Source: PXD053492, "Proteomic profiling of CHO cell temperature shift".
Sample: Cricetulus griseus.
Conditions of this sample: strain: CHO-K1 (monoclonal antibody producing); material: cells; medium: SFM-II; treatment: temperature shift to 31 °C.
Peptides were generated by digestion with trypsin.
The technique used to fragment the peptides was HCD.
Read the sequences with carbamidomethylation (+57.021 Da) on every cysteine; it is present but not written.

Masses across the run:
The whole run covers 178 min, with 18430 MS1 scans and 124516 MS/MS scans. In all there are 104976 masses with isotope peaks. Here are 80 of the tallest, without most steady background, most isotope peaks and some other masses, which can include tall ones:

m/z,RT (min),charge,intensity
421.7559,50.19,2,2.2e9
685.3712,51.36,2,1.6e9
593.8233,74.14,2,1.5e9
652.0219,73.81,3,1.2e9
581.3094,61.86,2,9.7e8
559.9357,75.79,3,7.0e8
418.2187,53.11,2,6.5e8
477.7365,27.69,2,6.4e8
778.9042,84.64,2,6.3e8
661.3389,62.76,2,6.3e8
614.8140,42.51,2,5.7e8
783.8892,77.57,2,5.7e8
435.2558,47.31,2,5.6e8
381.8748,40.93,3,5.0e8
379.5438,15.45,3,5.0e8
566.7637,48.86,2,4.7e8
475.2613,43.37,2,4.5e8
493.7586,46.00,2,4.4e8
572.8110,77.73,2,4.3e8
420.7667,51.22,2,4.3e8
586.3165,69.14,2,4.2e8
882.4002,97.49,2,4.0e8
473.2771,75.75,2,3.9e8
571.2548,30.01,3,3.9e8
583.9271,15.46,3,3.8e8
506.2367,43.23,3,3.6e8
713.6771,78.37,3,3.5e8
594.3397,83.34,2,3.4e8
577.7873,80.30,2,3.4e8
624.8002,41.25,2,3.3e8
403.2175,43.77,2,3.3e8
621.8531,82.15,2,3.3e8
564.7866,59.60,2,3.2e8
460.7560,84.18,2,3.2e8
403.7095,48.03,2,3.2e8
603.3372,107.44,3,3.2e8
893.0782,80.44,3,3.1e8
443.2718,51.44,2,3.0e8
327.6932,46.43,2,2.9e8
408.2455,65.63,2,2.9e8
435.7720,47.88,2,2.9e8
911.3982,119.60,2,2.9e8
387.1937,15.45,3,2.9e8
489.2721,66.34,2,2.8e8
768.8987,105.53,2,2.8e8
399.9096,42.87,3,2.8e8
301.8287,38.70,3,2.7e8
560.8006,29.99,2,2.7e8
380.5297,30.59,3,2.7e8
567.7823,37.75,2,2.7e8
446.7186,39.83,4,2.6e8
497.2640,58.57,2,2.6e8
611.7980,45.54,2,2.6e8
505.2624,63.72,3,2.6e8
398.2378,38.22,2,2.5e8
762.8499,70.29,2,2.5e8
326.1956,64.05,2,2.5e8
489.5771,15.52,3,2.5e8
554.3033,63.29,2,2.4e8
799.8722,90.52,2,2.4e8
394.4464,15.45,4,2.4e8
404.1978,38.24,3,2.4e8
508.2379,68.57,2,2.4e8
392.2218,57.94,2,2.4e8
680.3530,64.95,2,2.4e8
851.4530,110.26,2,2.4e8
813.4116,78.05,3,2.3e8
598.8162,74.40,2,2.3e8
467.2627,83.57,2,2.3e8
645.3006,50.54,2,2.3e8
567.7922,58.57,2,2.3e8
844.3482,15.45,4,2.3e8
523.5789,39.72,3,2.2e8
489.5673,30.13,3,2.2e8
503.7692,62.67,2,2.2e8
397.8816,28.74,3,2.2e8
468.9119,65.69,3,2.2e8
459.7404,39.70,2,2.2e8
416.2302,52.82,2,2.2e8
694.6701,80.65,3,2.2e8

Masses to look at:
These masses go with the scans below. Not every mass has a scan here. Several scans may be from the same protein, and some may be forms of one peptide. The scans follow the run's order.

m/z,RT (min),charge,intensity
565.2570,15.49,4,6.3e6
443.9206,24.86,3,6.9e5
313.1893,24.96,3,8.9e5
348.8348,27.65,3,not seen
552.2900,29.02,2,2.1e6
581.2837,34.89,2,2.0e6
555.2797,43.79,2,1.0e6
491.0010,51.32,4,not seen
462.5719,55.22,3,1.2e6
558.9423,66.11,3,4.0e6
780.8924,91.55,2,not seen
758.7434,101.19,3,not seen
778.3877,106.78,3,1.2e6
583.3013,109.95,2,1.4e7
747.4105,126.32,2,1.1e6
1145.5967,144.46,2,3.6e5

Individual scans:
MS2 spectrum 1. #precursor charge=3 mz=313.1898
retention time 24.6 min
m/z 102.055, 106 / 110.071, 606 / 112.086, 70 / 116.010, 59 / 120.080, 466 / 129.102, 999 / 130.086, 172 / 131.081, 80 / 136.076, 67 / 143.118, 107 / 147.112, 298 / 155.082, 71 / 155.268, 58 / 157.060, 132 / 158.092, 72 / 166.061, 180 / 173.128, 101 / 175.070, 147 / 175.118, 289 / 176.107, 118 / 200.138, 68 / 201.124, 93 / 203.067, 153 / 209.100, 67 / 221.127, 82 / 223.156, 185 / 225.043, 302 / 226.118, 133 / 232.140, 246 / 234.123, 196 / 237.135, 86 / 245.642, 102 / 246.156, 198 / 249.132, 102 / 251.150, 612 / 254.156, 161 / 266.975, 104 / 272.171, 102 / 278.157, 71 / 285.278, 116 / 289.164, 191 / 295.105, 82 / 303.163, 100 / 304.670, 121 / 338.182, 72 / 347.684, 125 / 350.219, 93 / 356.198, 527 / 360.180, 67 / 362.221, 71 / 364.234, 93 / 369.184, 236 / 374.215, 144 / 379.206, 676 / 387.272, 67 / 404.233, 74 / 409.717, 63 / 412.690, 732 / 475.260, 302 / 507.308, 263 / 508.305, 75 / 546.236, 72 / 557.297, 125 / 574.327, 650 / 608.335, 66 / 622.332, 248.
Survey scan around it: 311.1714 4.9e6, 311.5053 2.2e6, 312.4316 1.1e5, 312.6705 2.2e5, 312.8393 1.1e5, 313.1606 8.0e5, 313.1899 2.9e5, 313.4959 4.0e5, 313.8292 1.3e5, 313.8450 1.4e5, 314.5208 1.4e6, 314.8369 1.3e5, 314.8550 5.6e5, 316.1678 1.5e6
ID: ILHVTQAR [99%]
Protein: Transmembrane protein 126A (H671_3g9106, A0A061IB23)
Peak identities: 574.327 is y(5); 110.071 is Imm-H; 356.198 is y(6)^2; 475.260 is y(4); 175.118 is y(1); 246.156 is y(2); 374.215 is y(3); 557.297 is y(5)-NH3; 347.684 is y(6)-NH3^2; 350.219 is LHV internal; 364.234 is b(3); 404.233 is y(7)-NH3^2; 338.182 is HVT internal; 158.092 is y(1)-NH3; 112.086 is Imm-R-NH3

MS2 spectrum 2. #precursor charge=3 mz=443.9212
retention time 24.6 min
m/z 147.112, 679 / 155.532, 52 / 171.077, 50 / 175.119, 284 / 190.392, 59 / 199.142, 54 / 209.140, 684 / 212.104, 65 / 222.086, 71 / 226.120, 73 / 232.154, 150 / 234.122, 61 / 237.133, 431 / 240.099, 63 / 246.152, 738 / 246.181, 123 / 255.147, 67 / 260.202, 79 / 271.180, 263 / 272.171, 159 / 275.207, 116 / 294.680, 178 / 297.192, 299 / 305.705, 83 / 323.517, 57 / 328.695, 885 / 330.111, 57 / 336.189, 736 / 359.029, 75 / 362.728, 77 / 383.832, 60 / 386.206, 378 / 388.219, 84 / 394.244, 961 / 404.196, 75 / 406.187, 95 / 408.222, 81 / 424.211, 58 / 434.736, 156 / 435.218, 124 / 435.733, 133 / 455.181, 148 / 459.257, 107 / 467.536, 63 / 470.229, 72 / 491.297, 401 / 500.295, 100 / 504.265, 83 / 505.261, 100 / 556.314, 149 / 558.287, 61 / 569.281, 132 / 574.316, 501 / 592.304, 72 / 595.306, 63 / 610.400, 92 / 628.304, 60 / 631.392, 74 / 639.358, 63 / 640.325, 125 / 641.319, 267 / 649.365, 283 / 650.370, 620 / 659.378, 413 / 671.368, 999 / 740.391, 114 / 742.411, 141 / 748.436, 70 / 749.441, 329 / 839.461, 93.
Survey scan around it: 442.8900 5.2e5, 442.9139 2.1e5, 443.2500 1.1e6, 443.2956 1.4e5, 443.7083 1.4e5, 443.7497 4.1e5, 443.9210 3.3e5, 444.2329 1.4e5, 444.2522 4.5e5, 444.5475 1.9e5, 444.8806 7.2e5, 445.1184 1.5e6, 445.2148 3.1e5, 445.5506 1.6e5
ID: KPAPPPAPPQTTK [99%]
Protein: Zinc finger CCCH domain-containing protein 18 isoform X1 (Zc3h18, A0A9J7FTE6)
Peak identities: 671.368 is y(6); 394.244 is b(4); 246.152 is b(5)^2; 336.189 is y(6)^2; 147.112 is y(1); 574.316 is y(5); 659.378 is b(7); 491.297 is b(5); 297.192 is b(3); 294.680 is b(6)^2; 556.314 is y(5)-H2O; 742.411 is y(7); 459.257 is y(4)-H2O; 839.461 is y(8); 631.392 is a(7); 226.120 is PQ internal; 592.304 is PAPPQT internal

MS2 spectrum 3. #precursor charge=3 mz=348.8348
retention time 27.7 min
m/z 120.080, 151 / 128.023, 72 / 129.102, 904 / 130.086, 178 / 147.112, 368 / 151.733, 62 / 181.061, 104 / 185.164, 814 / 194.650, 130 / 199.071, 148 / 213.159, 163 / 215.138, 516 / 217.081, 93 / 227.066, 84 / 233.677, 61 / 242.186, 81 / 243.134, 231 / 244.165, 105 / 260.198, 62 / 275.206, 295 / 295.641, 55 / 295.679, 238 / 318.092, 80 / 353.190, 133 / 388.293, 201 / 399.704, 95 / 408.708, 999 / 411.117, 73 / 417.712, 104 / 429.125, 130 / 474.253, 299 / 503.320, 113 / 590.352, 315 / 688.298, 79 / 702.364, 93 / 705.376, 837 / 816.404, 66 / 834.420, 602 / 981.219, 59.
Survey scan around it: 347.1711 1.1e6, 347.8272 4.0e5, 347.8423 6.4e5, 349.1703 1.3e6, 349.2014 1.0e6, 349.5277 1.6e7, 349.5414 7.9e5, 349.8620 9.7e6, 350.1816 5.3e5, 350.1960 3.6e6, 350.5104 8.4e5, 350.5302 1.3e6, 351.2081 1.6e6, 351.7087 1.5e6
ID: none found
Seems to contain ions of: VLEDSDLKK/3 at m/z 349.53, with 147.112 is y(1); 213.159 is b(2); 275.206 is y(2); 388.293 is y(3); 503.320 is y(4); 590.352 is y(5); 705.376 is y(6); 834.420 is y(7)

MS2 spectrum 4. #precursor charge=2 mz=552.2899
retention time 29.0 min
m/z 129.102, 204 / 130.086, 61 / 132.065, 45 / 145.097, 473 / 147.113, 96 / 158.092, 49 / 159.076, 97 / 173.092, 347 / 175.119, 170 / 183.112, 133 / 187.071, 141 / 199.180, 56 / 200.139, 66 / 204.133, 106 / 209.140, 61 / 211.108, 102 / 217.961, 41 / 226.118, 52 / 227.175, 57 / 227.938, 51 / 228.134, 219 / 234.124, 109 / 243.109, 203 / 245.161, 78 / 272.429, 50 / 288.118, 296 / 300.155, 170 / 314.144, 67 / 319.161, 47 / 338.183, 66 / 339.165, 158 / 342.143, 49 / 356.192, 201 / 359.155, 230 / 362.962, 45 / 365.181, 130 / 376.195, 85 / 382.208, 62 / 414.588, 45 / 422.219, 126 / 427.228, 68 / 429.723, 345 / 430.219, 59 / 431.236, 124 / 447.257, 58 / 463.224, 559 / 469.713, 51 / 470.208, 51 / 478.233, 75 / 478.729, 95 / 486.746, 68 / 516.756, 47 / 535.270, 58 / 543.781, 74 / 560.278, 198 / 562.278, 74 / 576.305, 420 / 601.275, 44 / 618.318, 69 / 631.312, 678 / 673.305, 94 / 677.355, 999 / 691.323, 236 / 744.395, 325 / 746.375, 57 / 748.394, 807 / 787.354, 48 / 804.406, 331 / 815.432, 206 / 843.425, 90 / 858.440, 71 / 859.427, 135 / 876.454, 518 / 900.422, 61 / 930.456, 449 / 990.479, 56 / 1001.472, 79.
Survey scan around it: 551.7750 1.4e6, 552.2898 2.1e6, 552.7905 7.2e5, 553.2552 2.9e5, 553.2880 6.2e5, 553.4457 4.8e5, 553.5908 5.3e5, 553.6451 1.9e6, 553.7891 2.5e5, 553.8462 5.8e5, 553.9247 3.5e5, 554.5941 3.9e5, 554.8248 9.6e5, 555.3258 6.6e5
ID: LNQATISSNR [99%]
Protein: Cytochrome c oxidase subunit 2 (COX2, Q8WBA9)
Peak identities: 677.355 is y(6); 748.394 is y(7); 463.224 is y(4); 876.454 is y(8); 145.097 is AT-CO internal; 576.305 is y(5); 173.092 is AT internal; 429.723 is y(8)-H2O^2; 228.134 is b(2); 815.432 is b(8); 243.109 is NQ internal; 356.192 is b(3); 175.119 is y(1); 339.165 is b(3)-NH3; 859.427 is y(8)-NH3; 211.108 is b(2)-NH3; 376.195 is y(3); 543.781 is prec-NH3^2; 858.440 is y(8)-H2O; 427.228 is b(4); 486.746 is y(9)-H2O^2; 314.144 is NQA internal; 338.183 is b(3)-H2O; 200.139 is a(2); 430.219 is y(8)-NH3^2; 158.092 is y(1)-NH3

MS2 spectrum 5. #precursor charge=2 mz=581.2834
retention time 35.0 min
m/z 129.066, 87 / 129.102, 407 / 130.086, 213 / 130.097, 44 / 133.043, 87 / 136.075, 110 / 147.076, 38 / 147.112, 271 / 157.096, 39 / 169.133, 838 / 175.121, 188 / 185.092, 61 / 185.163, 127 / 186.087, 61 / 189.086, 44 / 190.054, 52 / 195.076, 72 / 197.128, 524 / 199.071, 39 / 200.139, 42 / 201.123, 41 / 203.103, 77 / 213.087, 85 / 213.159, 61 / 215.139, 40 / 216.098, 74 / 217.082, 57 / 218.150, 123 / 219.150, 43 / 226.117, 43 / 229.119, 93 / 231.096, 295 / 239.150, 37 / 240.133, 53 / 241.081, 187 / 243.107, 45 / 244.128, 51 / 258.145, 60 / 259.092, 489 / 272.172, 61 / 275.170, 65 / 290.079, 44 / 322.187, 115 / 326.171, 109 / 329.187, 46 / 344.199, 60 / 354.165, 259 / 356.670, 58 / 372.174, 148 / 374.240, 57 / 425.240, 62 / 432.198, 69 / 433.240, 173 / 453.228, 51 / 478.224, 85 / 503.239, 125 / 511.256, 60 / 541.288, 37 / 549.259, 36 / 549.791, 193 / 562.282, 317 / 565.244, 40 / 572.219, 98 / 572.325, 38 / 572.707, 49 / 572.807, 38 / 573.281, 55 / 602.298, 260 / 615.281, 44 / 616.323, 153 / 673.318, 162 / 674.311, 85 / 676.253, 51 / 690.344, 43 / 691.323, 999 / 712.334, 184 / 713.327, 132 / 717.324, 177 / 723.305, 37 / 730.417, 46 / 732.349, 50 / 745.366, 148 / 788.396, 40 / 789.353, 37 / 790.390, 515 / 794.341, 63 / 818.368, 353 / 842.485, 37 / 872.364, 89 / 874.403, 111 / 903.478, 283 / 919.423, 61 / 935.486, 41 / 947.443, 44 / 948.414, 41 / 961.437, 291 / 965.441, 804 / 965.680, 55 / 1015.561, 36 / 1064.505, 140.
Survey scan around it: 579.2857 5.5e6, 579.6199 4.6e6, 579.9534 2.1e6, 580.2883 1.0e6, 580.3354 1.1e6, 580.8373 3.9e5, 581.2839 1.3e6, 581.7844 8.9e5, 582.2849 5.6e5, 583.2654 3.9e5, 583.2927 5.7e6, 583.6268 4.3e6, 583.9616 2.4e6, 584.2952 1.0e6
ID: EELVEESQAK [99%]
Protein: Pseudouridine-5'-phosphatase (Pudp, G3HJM4)
Peak identities: 691.323 is y(6); 790.390 is y(7); 259.092 is b(2); 129.102 is y(1)-H2O; 562.282 is y(5); 231.096 is a(2); 903.478 is y(8); 147.112 is y(1); 354.165 is b(3)-H2O; 130.086 is y(1)-NH3; 241.081 is b(2)-H2O; 433.240 is y(4); 673.318 is y(6)-H2O; 372.174 is b(3); 218.150 is y(2); 453.228 is b(4)-H2O; 200.139 is y(2)-H2O; 201.123 is y(2)-NH3

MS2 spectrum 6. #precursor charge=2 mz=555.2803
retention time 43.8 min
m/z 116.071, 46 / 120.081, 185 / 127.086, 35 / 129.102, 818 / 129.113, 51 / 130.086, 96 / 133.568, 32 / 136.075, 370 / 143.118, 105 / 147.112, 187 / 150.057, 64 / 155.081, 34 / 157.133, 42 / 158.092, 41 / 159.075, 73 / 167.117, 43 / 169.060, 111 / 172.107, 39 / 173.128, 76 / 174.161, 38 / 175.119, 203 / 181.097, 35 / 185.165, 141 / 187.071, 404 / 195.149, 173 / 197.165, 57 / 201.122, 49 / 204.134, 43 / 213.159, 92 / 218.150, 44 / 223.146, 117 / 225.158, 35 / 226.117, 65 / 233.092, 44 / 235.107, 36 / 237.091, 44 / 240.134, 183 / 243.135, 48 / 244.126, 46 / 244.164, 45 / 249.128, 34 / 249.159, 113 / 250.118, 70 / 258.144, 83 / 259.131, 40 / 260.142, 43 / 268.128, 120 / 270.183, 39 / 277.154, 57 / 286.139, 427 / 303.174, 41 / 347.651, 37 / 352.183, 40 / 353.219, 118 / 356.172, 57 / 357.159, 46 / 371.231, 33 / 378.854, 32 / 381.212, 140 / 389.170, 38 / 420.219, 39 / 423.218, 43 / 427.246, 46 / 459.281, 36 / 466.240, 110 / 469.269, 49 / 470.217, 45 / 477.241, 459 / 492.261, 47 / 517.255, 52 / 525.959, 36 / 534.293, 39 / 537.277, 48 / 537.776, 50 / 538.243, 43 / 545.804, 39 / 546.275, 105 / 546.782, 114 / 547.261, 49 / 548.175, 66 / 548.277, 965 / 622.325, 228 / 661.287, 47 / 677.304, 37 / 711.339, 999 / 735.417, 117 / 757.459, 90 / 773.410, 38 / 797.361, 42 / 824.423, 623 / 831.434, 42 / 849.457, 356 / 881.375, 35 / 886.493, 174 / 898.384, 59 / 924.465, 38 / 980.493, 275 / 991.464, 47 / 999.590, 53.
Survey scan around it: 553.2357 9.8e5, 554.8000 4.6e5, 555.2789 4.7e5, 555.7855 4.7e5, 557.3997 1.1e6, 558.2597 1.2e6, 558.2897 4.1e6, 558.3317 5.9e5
ID: EGVLYAGSGTR [99%]
Protein: DNA-binding protein SMUBP-2 (Ighmbp2, G3IEZ7)
Peak identities: 711.339 is y(7); 548.277 is y(6); 824.423 is y(8); 477.241 is y(5); 286.139 is b(3); 187.071 is b(2); 136.075 is Imm-Y; 175.119 is y(1); 185.165 is VL-CO internal; 381.212 is b(4)-H2O; 268.128 is b(3)-H2O; 546.782 is prec-H2O^2 isotope; 249.159 is LY-CO internal; 169.060 is b(2)-H2O; 546.275 is prec-H2O^2; 213.159 is VL internal; 258.144 is a(3); 159.075 is a(2); 356.172 is y(7)^2; 277.154 is LY internal; 129.113 is Imm-R; 158.092 is y(1)-NH3; 270.183 is GVL internal; 420.219 is y(4); 235.107 is YA internal
Likely interfering peptide: KMNLGVGAYR/2 at m/z 554.80, with 260.142 is b(2); 466.240 is y(4); 622.325 is y(6); 735.417 is y(7); 849.457 is y(8); 980.493 is y(9)

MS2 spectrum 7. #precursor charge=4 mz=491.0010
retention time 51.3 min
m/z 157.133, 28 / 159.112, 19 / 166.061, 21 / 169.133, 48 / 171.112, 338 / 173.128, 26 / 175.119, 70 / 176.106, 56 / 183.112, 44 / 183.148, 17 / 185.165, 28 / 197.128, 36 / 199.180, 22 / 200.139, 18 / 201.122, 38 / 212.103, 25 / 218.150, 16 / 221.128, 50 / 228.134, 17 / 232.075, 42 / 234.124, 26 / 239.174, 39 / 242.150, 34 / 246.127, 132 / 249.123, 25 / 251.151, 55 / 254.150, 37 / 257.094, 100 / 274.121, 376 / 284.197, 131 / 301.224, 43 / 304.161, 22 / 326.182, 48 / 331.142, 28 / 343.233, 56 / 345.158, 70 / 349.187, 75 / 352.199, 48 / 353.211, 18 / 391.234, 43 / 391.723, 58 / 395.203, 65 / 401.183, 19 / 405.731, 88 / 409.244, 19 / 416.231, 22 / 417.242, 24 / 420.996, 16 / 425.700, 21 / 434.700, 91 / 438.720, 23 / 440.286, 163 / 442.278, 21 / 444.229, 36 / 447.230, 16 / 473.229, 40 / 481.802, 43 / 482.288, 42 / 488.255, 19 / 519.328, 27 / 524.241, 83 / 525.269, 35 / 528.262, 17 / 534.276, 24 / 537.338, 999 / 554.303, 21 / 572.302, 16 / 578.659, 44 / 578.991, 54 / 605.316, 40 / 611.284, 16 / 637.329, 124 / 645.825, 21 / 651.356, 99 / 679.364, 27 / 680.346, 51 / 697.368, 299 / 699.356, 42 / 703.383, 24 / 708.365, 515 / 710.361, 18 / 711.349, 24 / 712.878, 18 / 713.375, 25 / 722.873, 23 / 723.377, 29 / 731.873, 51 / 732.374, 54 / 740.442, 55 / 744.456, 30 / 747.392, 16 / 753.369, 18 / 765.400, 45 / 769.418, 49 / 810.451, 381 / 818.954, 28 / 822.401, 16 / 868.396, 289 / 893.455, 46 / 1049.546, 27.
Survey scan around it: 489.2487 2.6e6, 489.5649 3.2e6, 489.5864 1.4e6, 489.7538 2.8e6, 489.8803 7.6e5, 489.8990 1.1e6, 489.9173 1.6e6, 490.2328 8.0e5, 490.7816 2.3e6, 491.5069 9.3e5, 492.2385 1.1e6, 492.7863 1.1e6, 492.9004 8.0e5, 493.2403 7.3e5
ID: FTLHPNTTGVQNPHIER [90%]
Protein: Dual specificity mitogen-activated protein kinase kinase 4 (Map2k4, A0A9J7GHB3)
Peak identities: 651.356 is y(5); 175.119 is y(1); 732.374 is y(13)^2 isotope; 731.873 is y(13)^2; 221.128 is a(2); 326.182 is y(5)^2; 893.455 is y(7); 765.400 is y(6); 605.316 is y(16)^3; 723.377 is y(13)-H2O^2 isotope; 1049.546 is y(9); 249.123 is b(2); 417.242 is y(3); 438.720 is y(7)-NH3^2; 722.873 is y(13)-H2O^2; 304.161 is y(2); 554.303 is y(4); 488.255 is y(13)^3; 710.361 is b(6); 747.392 is y(6)-H2O; 447.230 is y(7)^2
Likely interfering peptide: AVLCPPPVK/2 at m/z 490.78, with 171.112 is b(2); 284.197 is b(3); 343.233 is y(3); 440.286 is y(4); 444.229 is b(4); 537.338 is y(5); 697.368 is y(6); 810.451 is y(7)

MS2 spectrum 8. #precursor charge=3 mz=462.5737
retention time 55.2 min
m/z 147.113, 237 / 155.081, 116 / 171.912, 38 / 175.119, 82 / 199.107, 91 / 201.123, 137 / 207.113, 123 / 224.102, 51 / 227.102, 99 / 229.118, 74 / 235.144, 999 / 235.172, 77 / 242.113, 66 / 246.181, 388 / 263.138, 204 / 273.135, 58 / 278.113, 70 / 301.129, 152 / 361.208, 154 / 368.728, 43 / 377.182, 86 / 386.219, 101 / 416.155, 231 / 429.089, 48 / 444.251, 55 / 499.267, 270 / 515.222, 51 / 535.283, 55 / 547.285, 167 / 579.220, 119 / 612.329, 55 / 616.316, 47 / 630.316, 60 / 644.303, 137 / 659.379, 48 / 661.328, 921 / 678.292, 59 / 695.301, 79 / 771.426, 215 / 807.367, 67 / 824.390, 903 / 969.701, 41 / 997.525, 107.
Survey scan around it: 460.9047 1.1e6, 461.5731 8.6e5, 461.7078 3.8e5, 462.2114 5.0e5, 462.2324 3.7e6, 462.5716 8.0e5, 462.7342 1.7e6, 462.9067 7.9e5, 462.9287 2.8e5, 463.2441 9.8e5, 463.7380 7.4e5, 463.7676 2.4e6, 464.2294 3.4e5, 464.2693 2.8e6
ID: GPSFPEPLREEK [90%]
Protein: Uroporphyrinogen decarboxylase (Urod, G3GYQ9)
Peak identities: 499.267 is y(8)^2; 147.113 is y(1); 771.426 is y(6); 155.081 is b(2); 997.525 is y(8); 386.219 is y(6)^2; 242.113 is b(3); 224.102 is b(3)-H2O; 616.316 is y(10)^2
Likely interfering peptide: VYNWDVK/2 at m/z 462.23, with 246.181 is y(2); 263.138 is b(2); 361.208 is y(3); 377.182 is b(3); 547.285 is y(4); 661.328 is y(5); 824.390 is y(6)

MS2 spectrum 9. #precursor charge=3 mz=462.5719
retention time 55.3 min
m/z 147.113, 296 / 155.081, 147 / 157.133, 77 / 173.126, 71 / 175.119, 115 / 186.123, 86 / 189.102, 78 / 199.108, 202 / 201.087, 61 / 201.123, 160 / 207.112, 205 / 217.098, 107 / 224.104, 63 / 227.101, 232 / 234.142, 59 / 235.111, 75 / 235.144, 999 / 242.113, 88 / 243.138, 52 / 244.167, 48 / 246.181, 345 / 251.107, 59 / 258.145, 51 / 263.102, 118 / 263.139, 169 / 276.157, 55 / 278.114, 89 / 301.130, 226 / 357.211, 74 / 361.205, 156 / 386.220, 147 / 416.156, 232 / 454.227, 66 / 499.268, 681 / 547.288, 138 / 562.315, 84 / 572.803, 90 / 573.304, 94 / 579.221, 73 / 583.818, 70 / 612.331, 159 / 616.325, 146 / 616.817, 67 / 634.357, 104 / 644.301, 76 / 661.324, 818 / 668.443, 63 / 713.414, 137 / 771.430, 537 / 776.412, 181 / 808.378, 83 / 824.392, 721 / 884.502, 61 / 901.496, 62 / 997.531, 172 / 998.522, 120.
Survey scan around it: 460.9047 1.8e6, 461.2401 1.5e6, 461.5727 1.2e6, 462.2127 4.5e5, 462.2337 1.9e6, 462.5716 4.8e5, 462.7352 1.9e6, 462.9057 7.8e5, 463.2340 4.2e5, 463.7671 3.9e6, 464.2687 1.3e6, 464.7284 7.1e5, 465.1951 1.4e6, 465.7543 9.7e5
The same precursor as scan 8 and at about the same time. Shared peaks include that scan's b(2), b(3), y(1), y(6), y(6)^2, y(8), y(8)^2 and y(10)^2.
ID: GPSFPEPLREEK [99%]
Protein: Uroporphyrinogen decarboxylase (Urod, G3GYQ9)
Peak identities: 499.268 is y(8)^2; 771.430 is y(6); 147.113 is y(1); 997.531 is y(8); 155.081 is b(2); 386.220 is y(6)^2; 616.325 is y(10)^2; 573.304 is y(9)^2 isotope; 572.803 is y(9)^2; 242.113 is b(3); 224.104 is b(3)-H2O; 276.157 is y(2); 258.145 is y(2)-H2O

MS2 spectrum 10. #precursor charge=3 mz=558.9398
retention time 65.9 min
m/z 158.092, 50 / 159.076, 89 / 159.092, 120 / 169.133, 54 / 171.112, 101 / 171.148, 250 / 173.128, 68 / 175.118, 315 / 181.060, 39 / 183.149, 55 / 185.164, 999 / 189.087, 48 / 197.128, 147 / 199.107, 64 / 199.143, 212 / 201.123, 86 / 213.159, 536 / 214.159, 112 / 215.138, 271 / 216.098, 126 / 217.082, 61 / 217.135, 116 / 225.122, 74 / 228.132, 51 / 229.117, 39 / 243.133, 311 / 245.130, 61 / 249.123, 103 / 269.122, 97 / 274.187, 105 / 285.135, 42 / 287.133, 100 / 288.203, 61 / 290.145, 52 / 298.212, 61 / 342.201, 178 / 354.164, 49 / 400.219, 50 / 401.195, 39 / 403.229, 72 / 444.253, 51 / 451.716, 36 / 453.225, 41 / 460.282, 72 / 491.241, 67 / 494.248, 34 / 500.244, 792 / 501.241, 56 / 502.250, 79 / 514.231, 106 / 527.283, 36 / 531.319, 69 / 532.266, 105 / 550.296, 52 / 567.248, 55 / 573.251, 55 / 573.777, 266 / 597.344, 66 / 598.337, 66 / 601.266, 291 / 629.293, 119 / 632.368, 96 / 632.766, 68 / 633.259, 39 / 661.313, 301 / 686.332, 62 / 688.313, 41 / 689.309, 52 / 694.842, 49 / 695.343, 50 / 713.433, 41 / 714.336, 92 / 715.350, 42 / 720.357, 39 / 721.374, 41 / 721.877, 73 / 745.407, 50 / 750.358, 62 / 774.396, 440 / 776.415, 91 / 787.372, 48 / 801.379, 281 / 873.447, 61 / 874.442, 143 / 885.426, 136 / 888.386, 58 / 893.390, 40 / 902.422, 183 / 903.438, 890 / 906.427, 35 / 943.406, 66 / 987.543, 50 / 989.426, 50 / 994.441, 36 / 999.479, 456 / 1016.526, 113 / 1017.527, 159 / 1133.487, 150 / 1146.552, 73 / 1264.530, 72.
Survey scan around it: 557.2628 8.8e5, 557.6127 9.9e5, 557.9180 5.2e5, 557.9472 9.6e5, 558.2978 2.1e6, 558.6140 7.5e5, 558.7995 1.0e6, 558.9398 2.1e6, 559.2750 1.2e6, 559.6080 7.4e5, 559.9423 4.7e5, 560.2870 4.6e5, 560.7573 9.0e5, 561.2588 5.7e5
ID: ASQLEFPTSLSSHDR [99%]
Protein: DNA-binding protein SMUBP-2 (Ighmbp2, G3IEZ7)
Peak identities: 500.244 is y(9)^2; 999.479 is y(9); 175.118 is y(1); 601.266 is y(5); 801.379 is y(7); 573.777 is y(10)^2; 902.422 is y(8); 629.293 is y(11)-H2O^2; 514.231 is y(4); 287.133 is b(3); 269.122 is b(3)-H2O; 159.076 is b(2); 1146.552 is y(10); 491.241 is y(9)-H2O^2; 686.332 is y(12)-NH3^2; 750.358 is y(13)-NH3^2; 290.145 is y(2); 400.219 is b(4); 695.343 is y(12)^2 isotope; 158.092 is y(1)-NH3; 694.842 is y(12)^2; 401.195 is y(7)^2; 451.716 is y(8)^2
Likely interfering peptide: VLELEEEVR/2 at m/z 558.30, with 213.159 is b(2); 274.187 is y(2); 342.201 is b(3); 403.229 is y(3); 532.266 is y(4); 661.313 is y(5); 774.396 is y(6); 903.438 is y(7); 1016.526 is y(8)

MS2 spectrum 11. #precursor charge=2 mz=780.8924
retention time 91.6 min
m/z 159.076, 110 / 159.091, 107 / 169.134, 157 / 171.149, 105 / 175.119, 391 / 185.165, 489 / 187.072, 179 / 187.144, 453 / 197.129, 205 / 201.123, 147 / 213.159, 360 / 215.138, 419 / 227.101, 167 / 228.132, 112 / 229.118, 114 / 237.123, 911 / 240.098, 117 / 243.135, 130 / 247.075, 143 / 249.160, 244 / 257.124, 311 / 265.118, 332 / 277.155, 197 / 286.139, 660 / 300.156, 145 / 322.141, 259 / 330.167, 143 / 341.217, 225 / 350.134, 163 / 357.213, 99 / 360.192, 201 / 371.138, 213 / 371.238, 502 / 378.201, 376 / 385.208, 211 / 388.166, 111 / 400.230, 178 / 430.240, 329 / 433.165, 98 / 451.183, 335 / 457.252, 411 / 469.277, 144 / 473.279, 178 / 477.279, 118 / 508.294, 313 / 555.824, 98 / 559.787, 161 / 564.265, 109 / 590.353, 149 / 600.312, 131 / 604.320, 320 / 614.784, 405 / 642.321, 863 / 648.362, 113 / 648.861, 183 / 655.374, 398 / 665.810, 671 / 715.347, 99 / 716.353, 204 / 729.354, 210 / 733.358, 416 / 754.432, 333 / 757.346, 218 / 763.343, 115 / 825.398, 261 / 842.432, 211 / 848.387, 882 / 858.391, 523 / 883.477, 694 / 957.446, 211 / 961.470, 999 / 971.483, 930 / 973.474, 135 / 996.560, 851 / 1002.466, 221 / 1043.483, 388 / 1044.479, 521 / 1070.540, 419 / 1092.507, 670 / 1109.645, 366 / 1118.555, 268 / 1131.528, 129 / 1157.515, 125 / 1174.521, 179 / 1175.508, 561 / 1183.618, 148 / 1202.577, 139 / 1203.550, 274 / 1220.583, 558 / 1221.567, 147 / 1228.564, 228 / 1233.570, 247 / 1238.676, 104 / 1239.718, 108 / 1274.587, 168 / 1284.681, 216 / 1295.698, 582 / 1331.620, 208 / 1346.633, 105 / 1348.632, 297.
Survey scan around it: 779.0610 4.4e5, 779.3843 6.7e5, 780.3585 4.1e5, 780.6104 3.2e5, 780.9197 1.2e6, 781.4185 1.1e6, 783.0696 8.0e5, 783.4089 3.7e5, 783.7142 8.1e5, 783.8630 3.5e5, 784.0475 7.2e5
ID: LVQQMLDEFGPQR [99%]
Protein: Uroporphyrinogen decarboxylase (Urod, G3GYQ9)
Peak identities: 961.470 is y(8); 848.387 is y(7); 665.810 is y(11)-H2O^2; 1092.507 is y(9); 1220.583 is y(10); 185.165 is a(2); 733.358 is y(6); 457.252 is y(4); 175.119 is y(1); 213.159 is b(2); 604.320 is y(5); 1348.632 is y(11); 1203.550 is y(10)-NH3; 341.217 is b(3); 1331.620 is y(11)-NH3; 400.230 is y(3); 469.277 is b(4); 1202.577 is y(10)-H2O; 600.312 is b(5); 388.166 is QQM internal; 715.347 is y(6)-H2O
Likely interfering peptide: TYGEILEVFHPVR/2 at m/z 780.41, with 265.118 is b(2); 322.141 is b(3); 371.238 is y(3); 451.183 is b(4); 508.294 is y(4); 564.265 is b(5); 754.432 is y(6); 883.477 is y(7); 996.560 is y(8); 1109.645 is y(9)

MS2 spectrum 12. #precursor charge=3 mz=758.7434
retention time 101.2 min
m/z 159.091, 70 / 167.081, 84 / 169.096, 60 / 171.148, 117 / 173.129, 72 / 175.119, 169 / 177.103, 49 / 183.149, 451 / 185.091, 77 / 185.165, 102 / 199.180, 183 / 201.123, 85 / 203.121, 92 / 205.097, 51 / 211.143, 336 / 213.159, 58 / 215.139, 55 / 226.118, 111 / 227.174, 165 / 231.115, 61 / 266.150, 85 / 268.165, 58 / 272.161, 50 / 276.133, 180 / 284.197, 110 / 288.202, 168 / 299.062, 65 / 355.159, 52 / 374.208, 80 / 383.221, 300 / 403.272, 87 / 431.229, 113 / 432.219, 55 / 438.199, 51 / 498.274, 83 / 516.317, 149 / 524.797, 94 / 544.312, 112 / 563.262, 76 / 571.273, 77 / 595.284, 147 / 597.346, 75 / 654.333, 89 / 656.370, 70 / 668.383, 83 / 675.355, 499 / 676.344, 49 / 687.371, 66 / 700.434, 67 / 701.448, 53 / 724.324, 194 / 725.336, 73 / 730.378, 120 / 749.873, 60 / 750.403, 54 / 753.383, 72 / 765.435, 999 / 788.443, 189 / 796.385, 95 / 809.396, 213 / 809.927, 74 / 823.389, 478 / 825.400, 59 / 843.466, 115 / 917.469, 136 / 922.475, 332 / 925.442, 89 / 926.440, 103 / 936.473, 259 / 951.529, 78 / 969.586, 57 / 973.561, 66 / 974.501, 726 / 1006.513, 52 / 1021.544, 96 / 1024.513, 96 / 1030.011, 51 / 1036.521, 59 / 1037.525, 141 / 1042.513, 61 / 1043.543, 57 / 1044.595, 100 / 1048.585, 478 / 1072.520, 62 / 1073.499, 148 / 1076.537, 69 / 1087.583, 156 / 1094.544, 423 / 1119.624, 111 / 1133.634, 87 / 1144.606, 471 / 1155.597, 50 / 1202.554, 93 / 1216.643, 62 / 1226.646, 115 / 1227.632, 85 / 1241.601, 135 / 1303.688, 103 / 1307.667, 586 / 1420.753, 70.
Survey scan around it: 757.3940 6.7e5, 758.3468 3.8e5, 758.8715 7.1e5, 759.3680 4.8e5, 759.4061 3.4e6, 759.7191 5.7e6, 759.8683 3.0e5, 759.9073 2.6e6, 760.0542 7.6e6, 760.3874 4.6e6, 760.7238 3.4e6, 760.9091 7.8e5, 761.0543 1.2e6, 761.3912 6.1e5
ID: ILGFPQPDSSLAPSVPAVSVHR [99%]
Protein: GTPase Era, mitochondrial (Eral1, A0A8C2MAT4)
Peak identities: 765.435 is y(7); 1048.585 is y(10); 922.475 is y(18)^2; 383.221 is y(7)^2; 199.180 is a(2); 175.119 is y(1); 227.174 is b(2); 1226.646 is b(12); 1119.624 is y(11); 284.197 is b(3); 1024.513 is y(20)^2; 524.797 is y(10)^2; 498.274 is y(4); 668.383 is y(6); 951.529 is y(9); 571.273 is PDSSLA internal; 597.346 is y(5); 809.927 is y(16)^2; 656.370 is b(6); 1042.513 is b(10); 268.165 is VPA internal; 438.199 is PQPD internal; 1155.597 is b(11); 272.161 is SLA internal

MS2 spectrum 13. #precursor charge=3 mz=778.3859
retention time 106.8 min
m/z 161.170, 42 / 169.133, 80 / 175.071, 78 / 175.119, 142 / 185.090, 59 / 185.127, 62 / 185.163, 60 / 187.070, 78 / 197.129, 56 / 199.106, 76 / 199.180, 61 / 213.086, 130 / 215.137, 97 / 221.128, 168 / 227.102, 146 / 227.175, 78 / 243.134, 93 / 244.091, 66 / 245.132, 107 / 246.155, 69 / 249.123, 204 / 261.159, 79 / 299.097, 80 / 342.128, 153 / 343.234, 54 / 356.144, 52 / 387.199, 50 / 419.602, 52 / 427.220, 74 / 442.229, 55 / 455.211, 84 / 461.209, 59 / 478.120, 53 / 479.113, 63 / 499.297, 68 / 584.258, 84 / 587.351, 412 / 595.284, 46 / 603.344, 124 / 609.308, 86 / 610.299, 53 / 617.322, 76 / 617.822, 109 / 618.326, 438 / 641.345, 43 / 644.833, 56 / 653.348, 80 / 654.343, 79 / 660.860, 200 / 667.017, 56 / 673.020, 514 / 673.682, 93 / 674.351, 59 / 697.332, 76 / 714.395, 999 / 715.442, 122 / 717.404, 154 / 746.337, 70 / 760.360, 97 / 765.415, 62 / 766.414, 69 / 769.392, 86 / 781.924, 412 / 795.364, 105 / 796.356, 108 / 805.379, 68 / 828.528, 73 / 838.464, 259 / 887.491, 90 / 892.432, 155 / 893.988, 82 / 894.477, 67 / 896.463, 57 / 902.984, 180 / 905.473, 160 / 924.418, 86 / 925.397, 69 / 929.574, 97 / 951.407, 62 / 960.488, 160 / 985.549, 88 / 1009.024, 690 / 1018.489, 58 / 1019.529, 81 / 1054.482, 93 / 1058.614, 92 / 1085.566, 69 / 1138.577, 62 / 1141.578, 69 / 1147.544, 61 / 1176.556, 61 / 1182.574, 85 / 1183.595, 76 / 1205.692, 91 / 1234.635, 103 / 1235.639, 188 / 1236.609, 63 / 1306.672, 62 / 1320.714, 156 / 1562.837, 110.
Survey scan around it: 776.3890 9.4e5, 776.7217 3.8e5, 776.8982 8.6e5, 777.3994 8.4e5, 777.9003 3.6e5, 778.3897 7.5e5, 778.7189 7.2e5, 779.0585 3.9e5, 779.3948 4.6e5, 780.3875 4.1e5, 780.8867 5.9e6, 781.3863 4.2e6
ID: DSNPDEIEIDFETLKPTTLR [99%]
Protein: Bromodomain containing 3 (Brd3, A0A8C2ML71)
Peak identities: 1009.024 is y(17)^2; 673.020 is y(17)^3; 781.924 is y(13)^2; 587.351 is y(5); 838.464 is y(14)^2; 660.860 is y(11)^2; 902.984 is y(15)^2; 1320.714 is y(11); 717.404 is y(12)^2; 342.128 is PDE internal; 175.119 is y(1); 603.344 is y(10)^2; 715.442 is y(6); 1562.837 is y(13); 929.574 is y(8); 1058.614 is y(9); 1205.692 is y(10); 455.211 is PDEI internal; 584.258 is PDEIE internal; 893.988 is y(15)-H2O^2; 299.097 is b(3)-H2O; 175.071 is a(2); 828.528 is y(7); 894.477 is y(15)-NH3^2; 343.234 is TLK internal

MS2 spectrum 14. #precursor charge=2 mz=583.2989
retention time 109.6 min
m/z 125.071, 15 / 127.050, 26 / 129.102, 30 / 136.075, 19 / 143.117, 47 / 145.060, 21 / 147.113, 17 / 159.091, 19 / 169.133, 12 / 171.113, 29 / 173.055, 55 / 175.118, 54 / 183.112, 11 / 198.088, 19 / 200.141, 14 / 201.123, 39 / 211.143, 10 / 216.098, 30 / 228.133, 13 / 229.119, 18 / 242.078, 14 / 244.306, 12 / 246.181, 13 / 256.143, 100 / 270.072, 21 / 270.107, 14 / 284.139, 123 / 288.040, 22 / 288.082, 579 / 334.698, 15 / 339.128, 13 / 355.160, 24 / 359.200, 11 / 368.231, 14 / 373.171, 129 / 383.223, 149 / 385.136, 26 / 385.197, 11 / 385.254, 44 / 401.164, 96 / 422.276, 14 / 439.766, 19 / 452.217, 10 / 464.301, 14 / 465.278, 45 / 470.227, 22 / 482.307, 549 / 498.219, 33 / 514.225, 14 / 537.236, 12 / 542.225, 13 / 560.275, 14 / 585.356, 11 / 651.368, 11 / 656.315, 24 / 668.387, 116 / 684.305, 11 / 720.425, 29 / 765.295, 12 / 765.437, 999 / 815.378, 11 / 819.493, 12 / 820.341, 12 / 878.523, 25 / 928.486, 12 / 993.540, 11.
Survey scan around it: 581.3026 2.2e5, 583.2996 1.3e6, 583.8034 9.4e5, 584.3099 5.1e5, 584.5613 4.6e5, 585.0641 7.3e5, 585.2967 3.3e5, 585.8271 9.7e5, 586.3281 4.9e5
ID: none found

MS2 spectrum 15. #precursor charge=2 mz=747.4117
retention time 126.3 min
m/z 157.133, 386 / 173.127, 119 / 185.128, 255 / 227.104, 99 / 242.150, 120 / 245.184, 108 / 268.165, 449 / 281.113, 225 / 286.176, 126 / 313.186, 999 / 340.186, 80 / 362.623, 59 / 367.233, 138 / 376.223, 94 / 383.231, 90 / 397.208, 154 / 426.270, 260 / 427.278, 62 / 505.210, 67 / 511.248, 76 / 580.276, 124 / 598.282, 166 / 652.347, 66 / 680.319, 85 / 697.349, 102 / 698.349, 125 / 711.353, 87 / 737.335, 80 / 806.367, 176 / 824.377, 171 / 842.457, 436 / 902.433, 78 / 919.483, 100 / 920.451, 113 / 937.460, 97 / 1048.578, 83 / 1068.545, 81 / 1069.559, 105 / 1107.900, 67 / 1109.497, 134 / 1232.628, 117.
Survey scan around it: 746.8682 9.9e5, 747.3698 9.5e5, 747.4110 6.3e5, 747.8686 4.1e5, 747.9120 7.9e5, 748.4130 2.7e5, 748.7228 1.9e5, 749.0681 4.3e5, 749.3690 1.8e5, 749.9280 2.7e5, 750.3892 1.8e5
ID: ALQLPEPGLENSLI [90%]
Protein: Transmembrane protein 126A (H671_3g9106, A0A061IB23)
Peak identities: 313.186 is b(3); 268.165 is PGL internal; 842.457 is y(8); 157.133 is a(2); 426.270 is b(4); 185.128 is b(2); 598.282 is PGLENS internal; 397.208 is EPGL internal; 242.150 is LQ internal; 1232.628 is b(12)-NH3; 245.184 is y(2); 227.104 is PE internal; 1048.578 is b(10); 1068.545 is y(10); 340.186 is LPE internal; 511.248 is PGLEN internal

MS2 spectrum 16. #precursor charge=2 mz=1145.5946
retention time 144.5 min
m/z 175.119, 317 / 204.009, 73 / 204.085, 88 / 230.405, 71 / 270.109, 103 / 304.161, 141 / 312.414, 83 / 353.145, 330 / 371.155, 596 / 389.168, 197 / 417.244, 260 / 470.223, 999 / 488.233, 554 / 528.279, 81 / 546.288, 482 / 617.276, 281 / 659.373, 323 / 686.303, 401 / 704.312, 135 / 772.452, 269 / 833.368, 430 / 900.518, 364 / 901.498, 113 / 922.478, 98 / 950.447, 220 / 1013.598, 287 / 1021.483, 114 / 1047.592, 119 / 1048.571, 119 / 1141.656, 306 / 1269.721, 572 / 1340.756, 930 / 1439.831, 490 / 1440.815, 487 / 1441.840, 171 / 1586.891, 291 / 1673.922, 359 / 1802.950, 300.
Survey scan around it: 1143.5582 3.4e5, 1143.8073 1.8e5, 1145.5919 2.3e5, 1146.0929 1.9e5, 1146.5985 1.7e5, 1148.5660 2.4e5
ID: (+42.01)-ASSTVESFVAQQLQLLELER [99%]
Protein: DNA-binding protein SMUBP-2 (Ighmbp2, G3IEZ7)
Peak identities: 470.223 is b(5)-H2O; 1340.756 is y(11); 371.155 is b(4)-H2O; 1269.721 is y(10); 488.233 is b(5); 1439.831 is y(12); 546.288 is y(4); 833.368 is b(8)-H2O; 686.303 is b(7)-H2O; 900.518 is y(7); 1673.922 is y(14); 659.373 is y(5); 175.119 is y(1); 1141.656 is y(9); 1802.950 is y(15); 1586.891 is y(13); 1013.598 is y(8); 617.276 is b(6); 772.452 is y(6); 417.244 is y(3); 950.447 is b(9); 389.168 is b(4); 304.161 is y(2); 704.312 is b(7); 1021.483 is b(10); 270.109 is b(3)-H2O; 528.279 is y(4)-H2O

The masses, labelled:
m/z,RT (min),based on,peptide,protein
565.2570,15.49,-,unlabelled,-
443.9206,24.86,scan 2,KPAPPPAPPQTTK,Zc3h18
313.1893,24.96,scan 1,ILHVTQAR,Transmembrane protein 126A (A0A061IB23)
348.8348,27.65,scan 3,unlabelled,-
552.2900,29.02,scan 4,LNQATISSNR,COX2
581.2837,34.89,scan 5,EELVEESQAK,Pudp
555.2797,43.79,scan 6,EGVLYAGSGTR,Ighmbp2
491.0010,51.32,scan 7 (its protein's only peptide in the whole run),FTLHPNTTGVQNPHIER,Map2k4 (rests on one peptide)
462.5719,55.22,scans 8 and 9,GPSFPEPLREEK,Urod
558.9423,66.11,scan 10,ASQLEFPTSLSSHDR,Ighmbp2
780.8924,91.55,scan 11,LVQQMLDEFGPQR,Urod
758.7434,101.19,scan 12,ILGFPQPDSSLAPSVPAVSVHR,Eral1
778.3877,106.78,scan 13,DSNPDEIEIDFETLKPTTLR,Brd3
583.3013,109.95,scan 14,unlabelled,-
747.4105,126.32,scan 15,ALQLPEPGLENSLI,Transmembrane protein 126A (A0A061IB23)
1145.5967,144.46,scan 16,(+42.01)-ASSTVESFVAQQLQLLELER,Ighmbp2

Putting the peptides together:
- Scans 1 and 15: 2 peptides of Transmembrane protein 126A (H671_3g9106, A0A061IB23). These scans cover residues 228-235 and 355-368 of its 368 residues.
- Scans 6, 10 and 16: 3 peptides of DNA-binding protein SMUBP-2 (Ighmbp2, G3IEZ7). These scans cover residues 2-21, 735-749 and 939-949 of its 987 residues.
- Scans 8, 9 and 11: 2 peptides of Uroporphyrinogen decarboxylase (Urod, G3GYQ9). These scans cover residues 105-116 and 320-332 of its 367 residues.